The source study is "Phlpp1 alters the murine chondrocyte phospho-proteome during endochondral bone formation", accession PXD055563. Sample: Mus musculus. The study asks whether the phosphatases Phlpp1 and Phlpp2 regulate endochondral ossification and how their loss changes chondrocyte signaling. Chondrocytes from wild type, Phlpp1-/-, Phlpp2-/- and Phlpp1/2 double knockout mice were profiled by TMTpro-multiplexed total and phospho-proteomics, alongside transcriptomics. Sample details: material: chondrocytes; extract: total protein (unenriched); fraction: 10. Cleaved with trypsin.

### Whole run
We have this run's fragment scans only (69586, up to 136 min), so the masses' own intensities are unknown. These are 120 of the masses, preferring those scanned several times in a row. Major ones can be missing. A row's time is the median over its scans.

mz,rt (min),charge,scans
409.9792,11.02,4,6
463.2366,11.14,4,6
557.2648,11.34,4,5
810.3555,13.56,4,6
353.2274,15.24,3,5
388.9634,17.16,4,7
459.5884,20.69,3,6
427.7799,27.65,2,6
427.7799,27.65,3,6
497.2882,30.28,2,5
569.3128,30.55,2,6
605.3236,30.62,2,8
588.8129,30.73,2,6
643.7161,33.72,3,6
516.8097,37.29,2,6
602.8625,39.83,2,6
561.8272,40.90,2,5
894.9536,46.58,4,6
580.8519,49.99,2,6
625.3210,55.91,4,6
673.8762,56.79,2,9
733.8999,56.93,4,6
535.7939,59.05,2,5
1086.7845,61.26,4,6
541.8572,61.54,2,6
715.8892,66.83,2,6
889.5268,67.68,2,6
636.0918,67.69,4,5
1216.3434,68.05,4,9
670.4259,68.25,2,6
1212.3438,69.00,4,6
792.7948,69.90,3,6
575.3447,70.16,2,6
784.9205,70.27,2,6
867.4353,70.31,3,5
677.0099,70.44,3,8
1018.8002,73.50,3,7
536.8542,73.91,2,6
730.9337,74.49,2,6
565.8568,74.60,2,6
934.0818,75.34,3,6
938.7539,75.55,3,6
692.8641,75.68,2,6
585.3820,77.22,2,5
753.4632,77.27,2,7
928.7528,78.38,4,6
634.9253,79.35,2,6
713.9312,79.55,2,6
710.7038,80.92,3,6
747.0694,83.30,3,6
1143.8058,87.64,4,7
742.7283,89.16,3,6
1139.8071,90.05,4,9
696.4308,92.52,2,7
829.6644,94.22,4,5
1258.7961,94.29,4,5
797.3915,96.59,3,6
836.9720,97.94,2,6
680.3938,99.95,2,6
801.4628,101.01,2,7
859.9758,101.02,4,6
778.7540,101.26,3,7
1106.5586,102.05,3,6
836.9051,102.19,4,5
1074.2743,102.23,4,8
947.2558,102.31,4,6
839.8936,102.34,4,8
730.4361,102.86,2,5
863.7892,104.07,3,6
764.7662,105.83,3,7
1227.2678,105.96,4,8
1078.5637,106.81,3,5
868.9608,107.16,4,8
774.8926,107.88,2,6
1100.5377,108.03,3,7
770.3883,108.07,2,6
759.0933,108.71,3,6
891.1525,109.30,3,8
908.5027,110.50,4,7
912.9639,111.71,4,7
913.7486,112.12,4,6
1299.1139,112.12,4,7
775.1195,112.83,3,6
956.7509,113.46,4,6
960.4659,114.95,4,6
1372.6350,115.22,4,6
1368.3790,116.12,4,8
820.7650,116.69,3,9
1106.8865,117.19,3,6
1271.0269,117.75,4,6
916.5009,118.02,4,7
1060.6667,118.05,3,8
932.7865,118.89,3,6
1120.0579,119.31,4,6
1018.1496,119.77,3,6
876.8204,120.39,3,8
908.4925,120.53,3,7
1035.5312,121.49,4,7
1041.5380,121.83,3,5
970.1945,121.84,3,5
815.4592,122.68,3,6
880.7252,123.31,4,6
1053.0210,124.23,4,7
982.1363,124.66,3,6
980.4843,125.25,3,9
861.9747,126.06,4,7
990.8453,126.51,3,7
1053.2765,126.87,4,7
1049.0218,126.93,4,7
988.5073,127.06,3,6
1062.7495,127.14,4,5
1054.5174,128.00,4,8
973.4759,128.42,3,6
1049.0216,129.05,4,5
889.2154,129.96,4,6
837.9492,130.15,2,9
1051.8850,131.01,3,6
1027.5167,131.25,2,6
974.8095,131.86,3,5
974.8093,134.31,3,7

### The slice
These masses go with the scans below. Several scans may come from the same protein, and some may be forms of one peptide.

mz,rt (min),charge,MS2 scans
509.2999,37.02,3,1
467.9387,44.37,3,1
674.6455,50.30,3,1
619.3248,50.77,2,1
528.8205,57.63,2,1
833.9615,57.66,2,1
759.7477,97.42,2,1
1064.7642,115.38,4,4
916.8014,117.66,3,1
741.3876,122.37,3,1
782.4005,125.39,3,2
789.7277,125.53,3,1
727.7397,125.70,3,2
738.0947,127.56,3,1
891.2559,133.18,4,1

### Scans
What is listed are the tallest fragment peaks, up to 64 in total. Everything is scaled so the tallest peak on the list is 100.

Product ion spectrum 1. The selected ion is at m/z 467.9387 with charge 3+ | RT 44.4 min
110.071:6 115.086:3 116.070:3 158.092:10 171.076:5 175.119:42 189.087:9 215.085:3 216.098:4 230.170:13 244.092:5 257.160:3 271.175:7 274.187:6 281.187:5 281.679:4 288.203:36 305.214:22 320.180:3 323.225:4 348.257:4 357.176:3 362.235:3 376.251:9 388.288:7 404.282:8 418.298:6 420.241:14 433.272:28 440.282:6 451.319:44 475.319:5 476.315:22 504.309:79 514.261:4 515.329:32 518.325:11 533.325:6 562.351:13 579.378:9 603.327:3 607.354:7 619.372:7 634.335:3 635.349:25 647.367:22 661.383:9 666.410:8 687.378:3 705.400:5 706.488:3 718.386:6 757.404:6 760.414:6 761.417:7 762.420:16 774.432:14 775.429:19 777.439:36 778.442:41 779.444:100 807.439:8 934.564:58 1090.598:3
Identified fragments: {"281.679": "y(2)-NH3++", "305.214": "intact tag", "348.257": "a(1)", "376.251": "b(1)", "433.272": "b(2)", "451.319": "y(1)", "476.315": "a(3)", "504.309": "b(3)", "562.351": "y(2)-NH3", "579.378": "y(2)", "607.354": "a(4)", "635.349": "b(4)", "666.410": "y(3)", "718.386": "b(5)-H2O"}
ID: [+304.2071]-AGAMTSQK[+304.2071], 0.99

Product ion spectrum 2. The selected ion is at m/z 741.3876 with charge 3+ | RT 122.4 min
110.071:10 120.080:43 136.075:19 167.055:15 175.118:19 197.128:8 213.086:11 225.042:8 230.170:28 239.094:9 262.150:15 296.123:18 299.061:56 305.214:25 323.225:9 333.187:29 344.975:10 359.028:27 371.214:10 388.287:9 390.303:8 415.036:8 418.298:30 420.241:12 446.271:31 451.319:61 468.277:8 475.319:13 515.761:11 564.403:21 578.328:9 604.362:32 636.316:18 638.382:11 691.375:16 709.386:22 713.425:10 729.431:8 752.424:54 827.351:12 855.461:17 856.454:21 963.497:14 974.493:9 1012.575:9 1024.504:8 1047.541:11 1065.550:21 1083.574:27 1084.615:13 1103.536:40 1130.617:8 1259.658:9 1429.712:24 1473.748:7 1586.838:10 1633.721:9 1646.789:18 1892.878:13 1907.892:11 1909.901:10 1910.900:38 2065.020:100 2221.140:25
Identified fragments: {"120.080": "immonium F", "136.075": "immonium Y", "305.214": "intact tag", "420.241": "b(1)", "451.319": "y(1)", "636.316": "b(3)", "963.497": "b(6)", "1259.658": "y(7)", "1473.748": "y(9)", "1586.838": "y(10)"}
ID: [+304.2071]-DTDIVDEAIYYFK[+304.2071] + a sodium ion in place of a proton (+21.982 Da) (site open), 0.30

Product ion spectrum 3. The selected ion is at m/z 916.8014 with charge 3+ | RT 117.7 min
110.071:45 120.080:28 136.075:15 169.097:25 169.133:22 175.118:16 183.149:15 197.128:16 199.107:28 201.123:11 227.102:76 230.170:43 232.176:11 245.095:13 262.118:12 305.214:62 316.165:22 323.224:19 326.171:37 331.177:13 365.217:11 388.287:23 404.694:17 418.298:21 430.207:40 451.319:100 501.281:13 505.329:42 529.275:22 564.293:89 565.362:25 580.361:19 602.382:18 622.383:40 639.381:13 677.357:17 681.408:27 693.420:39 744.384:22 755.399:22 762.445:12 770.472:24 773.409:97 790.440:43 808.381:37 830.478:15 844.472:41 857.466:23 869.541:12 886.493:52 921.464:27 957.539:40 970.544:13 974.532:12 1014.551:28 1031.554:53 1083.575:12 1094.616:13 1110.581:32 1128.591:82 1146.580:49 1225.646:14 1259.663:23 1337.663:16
Identified fragments: {"110.071": "immonium H", "136.075": "immonium Y", "305.214": "intact tag", "451.319": "y(1)", "564.293": "b(3)", "580.361": "y(2)", "681.408": "y(3)", "744.384": "b(5)-CH4SO", "808.381": "b(5)", "844.472": "y(4)", "857.466": "b(6)-CH4SO", "921.464": "b(6)", "970.544": "b(7)-CH4SO", "1094.616": "y(6)", "1337.663": "y(8)-NH3"}
ID: [+304.2071]-SGDPM[+15.9949]ILSC[+57.0215]LMEHLYTEK[+304.2071], 0.99

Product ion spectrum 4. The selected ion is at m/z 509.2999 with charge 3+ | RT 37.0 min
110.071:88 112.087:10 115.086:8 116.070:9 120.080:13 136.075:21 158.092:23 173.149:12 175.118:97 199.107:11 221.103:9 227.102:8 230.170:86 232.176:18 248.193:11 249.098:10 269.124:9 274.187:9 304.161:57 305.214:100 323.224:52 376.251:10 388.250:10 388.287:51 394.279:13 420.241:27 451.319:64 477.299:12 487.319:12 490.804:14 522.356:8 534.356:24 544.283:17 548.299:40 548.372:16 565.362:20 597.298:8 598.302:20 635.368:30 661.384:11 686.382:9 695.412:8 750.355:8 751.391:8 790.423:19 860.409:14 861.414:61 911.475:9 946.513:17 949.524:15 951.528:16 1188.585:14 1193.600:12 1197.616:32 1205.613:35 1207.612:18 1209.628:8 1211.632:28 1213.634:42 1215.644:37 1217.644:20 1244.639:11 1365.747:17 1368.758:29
Identified fragments: {"112.087": "immonium R-NH3", "158.092": "y(1)-NH3", "175.118": "y(1)", "304.161": "y(2)", "305.214": "intact tag", "420.241": "b(1)", "490.804": "b(3)++"}
ID: [+304.2071]-DK[+304.2071]QIEER, 0.85

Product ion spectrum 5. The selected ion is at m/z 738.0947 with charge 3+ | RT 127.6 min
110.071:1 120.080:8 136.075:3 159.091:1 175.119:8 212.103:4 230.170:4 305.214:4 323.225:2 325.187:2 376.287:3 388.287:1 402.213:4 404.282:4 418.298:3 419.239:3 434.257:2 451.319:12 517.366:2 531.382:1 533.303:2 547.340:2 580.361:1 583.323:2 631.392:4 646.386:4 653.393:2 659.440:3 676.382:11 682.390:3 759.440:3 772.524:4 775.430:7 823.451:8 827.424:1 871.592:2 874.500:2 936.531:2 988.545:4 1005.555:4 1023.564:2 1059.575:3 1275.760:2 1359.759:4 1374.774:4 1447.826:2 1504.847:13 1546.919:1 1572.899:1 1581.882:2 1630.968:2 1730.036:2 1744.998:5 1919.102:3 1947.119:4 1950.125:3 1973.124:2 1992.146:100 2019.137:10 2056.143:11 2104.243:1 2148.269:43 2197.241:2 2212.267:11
Identified fragments: {"305.214": "intact tag", "418.298": "b(1)", "451.319": "y(1)", "531.382": "b(2)", "580.361": "y(2)", "659.440": "b(3)", "772.524": "b(4)", "827.424": "y(4)", "871.592": "b(5)", "2212.267": "p"}
ID: [+304.2071]-LLQLVLGC[+57.0215]AISC[+57.0215]EK[+304.2071], 0.90

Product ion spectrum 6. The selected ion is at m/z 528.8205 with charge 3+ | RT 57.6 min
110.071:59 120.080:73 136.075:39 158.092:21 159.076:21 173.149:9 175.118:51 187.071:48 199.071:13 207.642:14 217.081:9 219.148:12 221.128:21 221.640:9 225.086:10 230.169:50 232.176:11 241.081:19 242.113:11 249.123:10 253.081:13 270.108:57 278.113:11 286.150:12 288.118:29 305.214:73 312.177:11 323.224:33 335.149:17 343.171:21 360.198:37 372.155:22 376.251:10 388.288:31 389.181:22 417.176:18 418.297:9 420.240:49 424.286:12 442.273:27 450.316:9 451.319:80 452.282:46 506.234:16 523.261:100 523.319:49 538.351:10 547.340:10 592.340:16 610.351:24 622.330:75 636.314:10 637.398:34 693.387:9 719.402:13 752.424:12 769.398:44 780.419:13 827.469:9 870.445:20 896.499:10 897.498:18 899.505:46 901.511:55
Identified fragments: no ion series assigned
ID: unidentified

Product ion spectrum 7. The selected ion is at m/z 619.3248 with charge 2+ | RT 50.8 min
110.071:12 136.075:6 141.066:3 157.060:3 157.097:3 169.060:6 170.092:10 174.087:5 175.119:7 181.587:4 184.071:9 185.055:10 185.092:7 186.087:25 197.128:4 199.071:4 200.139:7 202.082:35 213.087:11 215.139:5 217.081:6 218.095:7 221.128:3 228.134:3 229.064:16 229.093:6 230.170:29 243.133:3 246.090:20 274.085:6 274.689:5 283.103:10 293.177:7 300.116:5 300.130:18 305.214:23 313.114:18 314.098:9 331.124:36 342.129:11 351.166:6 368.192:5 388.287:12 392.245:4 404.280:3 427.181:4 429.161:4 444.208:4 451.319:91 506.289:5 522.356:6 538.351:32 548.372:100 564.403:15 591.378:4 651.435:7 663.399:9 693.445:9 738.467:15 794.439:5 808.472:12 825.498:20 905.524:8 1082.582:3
Identified fragments: {"174.087": "a(2)", "184.071": "b(2)-H2O", "185.055": "b(2)-NH3", "185.092": "int. DP-CO", "199.071": "int. SE-H2O", "202.082": "b(2)", "213.087": "int. DP", "215.139": "int. EL-CO", "217.081": "int. SE", "243.133": "int. EL", "305.214": "intact tag", "313.114": "b(3)-H2O", "314.098": "b(3)-NH3", "331.124": "b(3)", "427.181": "b(4)-NH3", "444.208": "b(4)", "451.319": "y(1)", "548.372": "y(2)", "663.399": "y(3)", "794.439": "y(4)"}
ID: NSELMDPK[+304.2071], 0.99

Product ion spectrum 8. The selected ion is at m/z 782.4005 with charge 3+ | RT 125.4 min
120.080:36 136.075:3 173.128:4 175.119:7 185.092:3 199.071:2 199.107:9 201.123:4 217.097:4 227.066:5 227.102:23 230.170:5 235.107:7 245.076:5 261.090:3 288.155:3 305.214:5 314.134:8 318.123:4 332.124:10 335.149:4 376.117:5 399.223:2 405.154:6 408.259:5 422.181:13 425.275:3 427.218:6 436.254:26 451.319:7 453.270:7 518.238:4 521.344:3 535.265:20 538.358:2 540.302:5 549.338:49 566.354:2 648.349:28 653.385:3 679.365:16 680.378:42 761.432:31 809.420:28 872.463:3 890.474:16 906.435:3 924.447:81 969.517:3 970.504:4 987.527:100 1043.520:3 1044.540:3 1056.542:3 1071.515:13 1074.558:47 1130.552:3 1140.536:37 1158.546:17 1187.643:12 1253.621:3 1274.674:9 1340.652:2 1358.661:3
Identified fragments: {"120.080": "immonium F", "173.128": "int. SL-CO", "175.119": "y(1)", "185.092": "int. SP", "199.107": "int. PE-CO", "201.123": "int. SL", "217.097": "int. FS-H2O", "227.066": "int. ED-H2O", "227.102": "int. PE", "235.107": "int. FS", "245.076": "int. ED", "261.090": "int. ME", "288.155": "int. SLS", "305.214": "intact tag", "314.134": "int. SPE", "318.123": "y(2)-NH3", "335.149": "y(2)", "376.117": "int. MED", "405.154": "y(3)-NH3", "408.259": "a(1)", "422.181": "y(3)", "427.218": "int. LSPE", "436.254": "b(1)", "453.270": "int. PEII", "518.238": "y(4)-NH3", "521.344": "a(2)", "535.265": "y(4)", "549.338": "b(2)", "566.354": "int. PEIIL", "648.349": "y(5)", "653.385": "int. PEIILS", "680.378": "b(3)", "761.432": "y(6)", "809.420": "b(4)", "872.463": "y(7)-H2O", "890.474": "y(7)", "906.435": "b(5)-H2O", "924.447": "b(5)", "969.517": "y(8)-H2O", "970.504": "y(8)-NH3", "987.527": "y(8)", "1043.520": "a(6)", "1056.542": "y(9)-H2O", "1071.515": "b(6)", "1074.558": "y(9)", "1130.552": "a(7)", "1140.536": "b(7)-H2O", "1158.546": "b(7)", "1187.643": "y(10)", "1253.621": "b(8)-H2O", "1274.674": "y(11)", "1340.652": "b(9)-H2O", "1358.661": "b(9)"}
ID: [+304.2071]-MLMEDFSLSPEIILSC[+57.0215]R, 0.99

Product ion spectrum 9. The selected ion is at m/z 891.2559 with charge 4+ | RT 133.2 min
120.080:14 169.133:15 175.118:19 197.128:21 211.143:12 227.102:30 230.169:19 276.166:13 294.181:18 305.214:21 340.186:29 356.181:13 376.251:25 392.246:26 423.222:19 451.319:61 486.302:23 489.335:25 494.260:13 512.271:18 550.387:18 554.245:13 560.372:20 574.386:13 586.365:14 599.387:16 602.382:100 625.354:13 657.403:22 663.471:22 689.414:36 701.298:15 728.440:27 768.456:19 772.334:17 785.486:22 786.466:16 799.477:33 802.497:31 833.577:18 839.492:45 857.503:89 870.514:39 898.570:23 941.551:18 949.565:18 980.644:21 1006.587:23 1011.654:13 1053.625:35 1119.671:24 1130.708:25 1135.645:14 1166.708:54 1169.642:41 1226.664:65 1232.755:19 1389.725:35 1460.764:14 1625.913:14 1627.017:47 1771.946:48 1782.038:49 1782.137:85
Identified fragments: {"169.133": "int. PV-CO", "175.118": "y(1)", "197.128": "int. PV", "211.143": "int. PL", "227.102": "int. PE", "305.214": "intact tag", "340.186": "int. LPE", "392.246": "b(1)", "512.271": "int. PELTA", "574.386": "a(3)", "586.365": "y(6)", "602.382": "b(3)", "625.354": "int. PELTAI", "657.403": "y(7)", "728.440": "y(8)", "768.456": "b(5)-H2O", "786.466": "b(5)", "799.477": "y(9)", "839.492": "b(6)-H2O", "857.503": "b(6)", "870.514": "y(10)", "941.551": "y(11)", "1053.625": "b(8)", "1166.708": "b(9)", "1169.642": "y(13)", "1226.664": "y(14)", "1389.725": "y(15)", "1460.764": "y(16)", "1771.946": "y(19)"}
ID: [+304.2071]-SPLPSAPVLPELTAIPLTAYGPMAAAAAAAAVVR, 0.99

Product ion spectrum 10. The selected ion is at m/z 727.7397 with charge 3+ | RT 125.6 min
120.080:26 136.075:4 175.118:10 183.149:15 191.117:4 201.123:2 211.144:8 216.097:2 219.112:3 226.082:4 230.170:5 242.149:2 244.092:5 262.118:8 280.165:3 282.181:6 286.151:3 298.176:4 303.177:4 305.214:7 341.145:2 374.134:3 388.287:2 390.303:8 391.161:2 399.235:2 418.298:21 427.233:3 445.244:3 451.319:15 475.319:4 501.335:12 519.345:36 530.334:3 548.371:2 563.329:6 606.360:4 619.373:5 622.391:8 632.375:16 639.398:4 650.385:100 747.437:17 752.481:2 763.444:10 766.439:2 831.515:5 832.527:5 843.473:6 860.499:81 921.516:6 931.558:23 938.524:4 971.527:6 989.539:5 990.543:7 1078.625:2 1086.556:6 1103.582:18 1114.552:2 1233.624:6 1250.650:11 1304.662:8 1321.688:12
Identified fragments: {"120.080": "immonium F", "175.118": "y(1)", "183.149": "int. PI-CO", "191.117": "int. AF-CO", "201.123": "int. LS", "211.144": "int. PI", "216.097": "int. NE-CO", "219.112": "int. AF", "226.082": "int. NE-H2O", "242.149": "int. LQ", "244.092": "int. NE", "262.118": "int. FN", "280.165": "int. PLS-H2O", "282.181": "int. PIA", "286.151": "y(2)-NH3", "298.176": "int. PLS", "303.177": "y(2)", "305.214": "intact tag", "341.145": "int. NEP", "390.303": "a(1)", "391.161": "int. FNE", "399.235": "y(3)-NH3", "418.298": "b(1)", "445.244": "int. PLSF", "501.335": "b(2)-H2O", "519.345": "b(2)", "563.329": "y(4)", "622.391": "a(3)", "632.375": "b(3)-H2O", "650.385": "b(3)", "747.437": "b(4)", "763.444": "y(6)", "843.473": "y(7)-NH3", "860.499": "y(7)", "931.558": "b(6)", "971.527": "y(8)-H2O", "989.539": "y(8)", "1078.625": "b(7)", "1086.556": "y(9)-NH3", "1103.582": "y(9)", "1233.624": "y(10)-NH3", "1250.650": "y(10)", "1304.662": "y(11)-NH3", "1321.688": "y(11)"}
ID: [+304.2071]-ITMPIAFNEPLSFLQR, 0.99

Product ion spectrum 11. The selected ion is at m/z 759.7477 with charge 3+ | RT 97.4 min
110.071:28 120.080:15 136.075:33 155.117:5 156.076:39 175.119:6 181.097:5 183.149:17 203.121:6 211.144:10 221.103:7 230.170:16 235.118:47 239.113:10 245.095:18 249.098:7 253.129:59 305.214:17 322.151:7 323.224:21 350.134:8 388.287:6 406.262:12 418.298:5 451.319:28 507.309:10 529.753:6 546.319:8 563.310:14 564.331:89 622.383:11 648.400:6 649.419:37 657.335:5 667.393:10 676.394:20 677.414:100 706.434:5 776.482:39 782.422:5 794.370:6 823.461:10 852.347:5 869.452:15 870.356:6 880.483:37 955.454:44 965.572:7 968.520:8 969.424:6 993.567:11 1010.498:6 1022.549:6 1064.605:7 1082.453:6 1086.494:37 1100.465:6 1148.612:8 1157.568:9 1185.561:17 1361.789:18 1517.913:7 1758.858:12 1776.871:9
Identified fragments: {"120.080": "immonium F", "305.214": "intact tag", "451.319": "y(1)", "563.310": "b(3)", "648.400": "a(4)", "667.393": "y(3)", "676.394": "b(4)", "782.422": "y(4)", "823.461": "b(5)", "869.452": "y(5)", "880.483": "b(6)", "965.572": "a(7)", "968.520": "y(6)", "993.567": "b(7)", "1064.605": "b(8)", "1148.612": "y(8)-CH4SO"}
ID: [+304.2071]-GNSIFGLAPM[+15.9949]VSDTDK[+304.2071] selected as M+1, 0.70; alternatively [+304.2071]-GNSIFGLAP[+15.9949]MVSDTDK[+304.2071] selected as M+1, 0.15
Same sequence; the site is what is uncertain.

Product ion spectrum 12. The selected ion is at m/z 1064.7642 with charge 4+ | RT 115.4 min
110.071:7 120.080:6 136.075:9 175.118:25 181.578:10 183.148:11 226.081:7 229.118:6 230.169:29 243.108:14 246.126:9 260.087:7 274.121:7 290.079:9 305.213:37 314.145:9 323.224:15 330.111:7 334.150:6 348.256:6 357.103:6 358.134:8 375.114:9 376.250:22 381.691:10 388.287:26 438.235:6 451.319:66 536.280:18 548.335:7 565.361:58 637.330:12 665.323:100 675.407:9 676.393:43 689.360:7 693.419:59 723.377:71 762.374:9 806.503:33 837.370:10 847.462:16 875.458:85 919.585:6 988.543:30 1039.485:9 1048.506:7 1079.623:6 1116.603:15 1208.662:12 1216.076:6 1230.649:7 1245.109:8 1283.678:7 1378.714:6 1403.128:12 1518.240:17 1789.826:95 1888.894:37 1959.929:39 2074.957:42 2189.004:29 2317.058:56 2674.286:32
Identified fragments: {"110.071": "immonium H", "120.080": "immonium F", "229.118": "int. ID", "243.108": "int. QN", "246.126": "int. C[+57.0215]L-CO", "260.087": "int. DSG", "274.121": "int. C[+57.0215]L", "290.079": "int. C[+57.0215]E", "305.213": "intact tag", "348.256": "a(1)", "358.134": "int. DNQ", "375.114": "int. DSGD", "376.250": "b(1)", "451.319": "y(1)", "536.280": "b(2)", "548.335": "y(2)-NH3", "565.361": "y(2)", "637.330": "a(3)", "665.323": "b(3)", "675.407": "y(3)-H2O", "676.393": "y(3)-NH3", "693.419": "y(3)", "762.374": "b(4)", "806.503": "y(4)", "847.462": "a(5)", "875.458": "b(5)", "919.585": "y(5)", "988.543": "b(6)", "1079.623": "y(6)", "1116.603": "b(7)", "1208.662": "y(7)", "1230.649": "b(8)", "1789.826": "b(12)", "1888.894": "b(13)", "1959.929": "b(14)", "2074.957": "b(15)", "2189.004": "b(16)", "2317.058": "b(17)"}
ID: [+304.2071]-AC[+57.0215]EPIIQNFC[+57.0215]HDVADNQIDSGDLMEC[+57.0215]LIQNK[+304.2071], 0.99

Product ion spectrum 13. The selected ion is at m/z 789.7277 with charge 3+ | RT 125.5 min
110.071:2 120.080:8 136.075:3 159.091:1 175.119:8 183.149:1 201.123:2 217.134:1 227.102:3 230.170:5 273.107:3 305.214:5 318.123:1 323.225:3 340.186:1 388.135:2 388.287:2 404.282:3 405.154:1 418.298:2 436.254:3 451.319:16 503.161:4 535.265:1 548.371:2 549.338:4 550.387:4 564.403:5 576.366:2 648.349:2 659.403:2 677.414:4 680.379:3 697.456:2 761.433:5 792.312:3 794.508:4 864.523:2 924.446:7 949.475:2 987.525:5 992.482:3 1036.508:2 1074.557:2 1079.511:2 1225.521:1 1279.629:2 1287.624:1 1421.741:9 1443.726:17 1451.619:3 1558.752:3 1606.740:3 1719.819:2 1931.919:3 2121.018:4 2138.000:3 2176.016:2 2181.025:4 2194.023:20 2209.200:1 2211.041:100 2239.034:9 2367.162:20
Against scan 8, this peptide measures about 21.98 Da heavier. Recurring here: scan 8's b(2), b(3), y(1), y(4), y(5), y(6), y(8) and y(9).
Identified fragments: {"120.080": "immonium F", "175.119": "y(1)", "305.214": "intact tag", "318.123": "y(2)-NH3", "405.154": "y(3)-NH3", "436.254": "b(1)", "535.265": "y(4)", "549.338": "b(2)", "648.349": "y(5)", "680.379": "b(3)", "761.433": "y(6)", "987.525": "y(8)", "1074.557": "y(9)", "1421.741": "y(12)", "1558.752": "y(13)", "1606.740": "b(11)", "1719.819": "b(12)", "1931.919": "y(16)", "2367.162": "p"}
ID: [+304.2071]-MLMEDFSLSPEIILSC[+57.0215]R + a sodium ion in place of a proton (+21.982 Da) (site open), 0.90

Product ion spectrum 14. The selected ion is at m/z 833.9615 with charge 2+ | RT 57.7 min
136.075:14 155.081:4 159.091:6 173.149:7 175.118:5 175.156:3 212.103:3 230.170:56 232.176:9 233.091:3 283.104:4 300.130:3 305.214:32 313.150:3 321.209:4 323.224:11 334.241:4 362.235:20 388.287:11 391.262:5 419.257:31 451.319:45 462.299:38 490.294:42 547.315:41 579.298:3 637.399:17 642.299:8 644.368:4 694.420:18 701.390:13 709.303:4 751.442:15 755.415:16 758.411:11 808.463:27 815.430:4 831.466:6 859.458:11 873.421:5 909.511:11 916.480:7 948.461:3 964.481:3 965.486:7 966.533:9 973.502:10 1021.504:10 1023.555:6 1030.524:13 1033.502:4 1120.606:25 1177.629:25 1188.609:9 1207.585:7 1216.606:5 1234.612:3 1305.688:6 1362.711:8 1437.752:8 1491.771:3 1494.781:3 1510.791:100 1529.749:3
Identified fragments: {"155.081": "int. GP", "159.091": "immonium W", "212.103": "int. GPG", "305.214": "intact tag", "313.150": "int. PGGT", "334.241": "a(1)", "362.235": "b(1)", "391.262": "a(2)", "419.257": "b(2)", "451.319": "y(1)", "462.299": "a(3)", "490.294": "b(3)", "547.315": "b(4)", "637.399": "y(2)", "644.368": "b(5)", "694.420": "y(3)", "701.390": "b(6)", "751.442": "y(4)", "758.411": "b(7)", "808.463": "y(5)", "831.466": "a(8)", "859.458": "b(8)", "909.511": "y(6)", "916.480": "b(9)", "966.533": "y(7)", "973.502": "b(10)", "1023.555": "y(8)", "1030.524": "b(11)", "1120.606": "y(9)", "1177.629": "y(10)", "1188.609": "a(12)", "1216.606": "b(12)", "1305.688": "y(12)"}
ID: [+304.2071]-GGAGPGGTGGGWK[+304.2071], 0.99

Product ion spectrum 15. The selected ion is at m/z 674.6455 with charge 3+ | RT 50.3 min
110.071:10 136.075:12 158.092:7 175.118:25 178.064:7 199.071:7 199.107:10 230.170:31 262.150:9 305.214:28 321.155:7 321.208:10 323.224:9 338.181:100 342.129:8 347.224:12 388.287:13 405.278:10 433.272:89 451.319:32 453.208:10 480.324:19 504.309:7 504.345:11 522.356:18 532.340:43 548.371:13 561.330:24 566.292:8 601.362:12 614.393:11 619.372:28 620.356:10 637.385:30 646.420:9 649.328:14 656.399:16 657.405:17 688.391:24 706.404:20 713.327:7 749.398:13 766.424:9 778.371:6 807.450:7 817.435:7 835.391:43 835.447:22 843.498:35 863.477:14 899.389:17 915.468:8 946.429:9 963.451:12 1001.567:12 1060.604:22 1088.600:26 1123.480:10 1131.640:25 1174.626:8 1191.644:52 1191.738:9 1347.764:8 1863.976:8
Identified fragments: {"136.075": "immonium Y", "158.092": "y(1)-NH3", "175.118": "y(1)", "305.214": "intact tag", "321.155": "y(2)-NH3", "338.181": "y(2)", "405.278": "a(1)", "433.272": "b(1)", "453.208": "y(3)", "504.345": "a(2)", "532.340": "b(2)", "566.292": "y(4)", "601.362": "b(3)-H2O", "619.372": "b(3)", "649.328": "y(5)-CH4SO", "688.391": "b(4)-H2O", "706.404": "b(4)", "713.327": "y(5)", "778.371": "y(6)-CH4SO", "807.450": "a(5)", "817.435": "b(5)-H2O", "835.391": "y(7)-CH4SO", "835.447": "b(5)", "899.389": "y(7)", "963.451": "y(8)-CH4SO", "1123.480": "y(9)-CH4SO"}
ID: [+304.2071]-QVSSEC[+57.0215]QGEM[+15.9949]LDYR, 0.99

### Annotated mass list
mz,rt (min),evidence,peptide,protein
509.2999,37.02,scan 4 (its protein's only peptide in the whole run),[+304.2071]-DK[+304.2071]QIEER,Kat7 (rests on one peptide)
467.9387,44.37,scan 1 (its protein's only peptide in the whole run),[+304.2071]-AGAMTSQK[+304.2071],Alpl (rests on one peptide)
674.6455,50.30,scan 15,[+304.2071]-QVSSEC[+57.0215]QGEM[+15.9949]LDYR,Glg1
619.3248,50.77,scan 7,NSELMDPK[+304.2071],Glg1
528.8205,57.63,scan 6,unknown,-
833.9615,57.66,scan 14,[+304.2071]-GGAGPGGTGGGWK[+304.2071],Glg1
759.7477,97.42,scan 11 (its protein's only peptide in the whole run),[+304.2071]-GNSIFGLAPM[+15.9949]VSDTDK[+304.2071] selected as M+1 (site uncertain),Alpl (rests on one peptide)
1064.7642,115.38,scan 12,[+304.2071]-AC[+57.0215]EPIIQNFC[+57.0215]HDVADNQIDSGDLMEC[+57.0215]LIQNK[+304.2071],Glg1
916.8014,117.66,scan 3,[+304.2071]-SGDPM[+15.9949]ILSC[+57.0215]LMEHLYTEK[+304.2071],Glg1
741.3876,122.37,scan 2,"[+304.2071]-DTDIVDEAIYYFK[+304.2071], carrying a sodium ion in place of a proton (+21.982 Da) at an undetermined site (only a guess)","Arpc3, if the peptide is right"
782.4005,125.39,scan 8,[+304.2071]-MLMEDFSLSPEIILSC[+57.0215]R,Glg1
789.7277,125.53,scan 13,[+304.2071]-MLMEDFSLSPEIILSC[+57.0215]R + a sodium ion in place of a proton (+21.982 Da) (site open),Glg1
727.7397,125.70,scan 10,[+304.2071]-ITMPIAFNEPLSFLQR,Osbpl2
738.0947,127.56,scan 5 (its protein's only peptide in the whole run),[+304.2071]-LLQLVLGC[+57.0215]AISC[+57.0215]EK[+304.2071],Hook2 (rests on one peptide)
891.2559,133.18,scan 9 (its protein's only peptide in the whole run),[+304.2071]-SPLPSAPVLPELTAIPLTAYGPMAAAAAAAAVVR,Msi1 (rests on one peptide)

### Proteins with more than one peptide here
- Scans 1 and 11: 2 peptides of Alkaline phosphatase, tissue-nonspecific isozyme (Alpl, P09242). These scans cover residues 362-369 and 392-407 of its 524 residues.
- Scans 3, 7, 8, 12, 13, 14 and 15: 6 peptides of Golgi apparatus protein 1 (Glg1, Q61543). These scans cover residues 95-107, 410-423, 425-441, 516-533, 691-721 and 905-912 of its 1175 residues.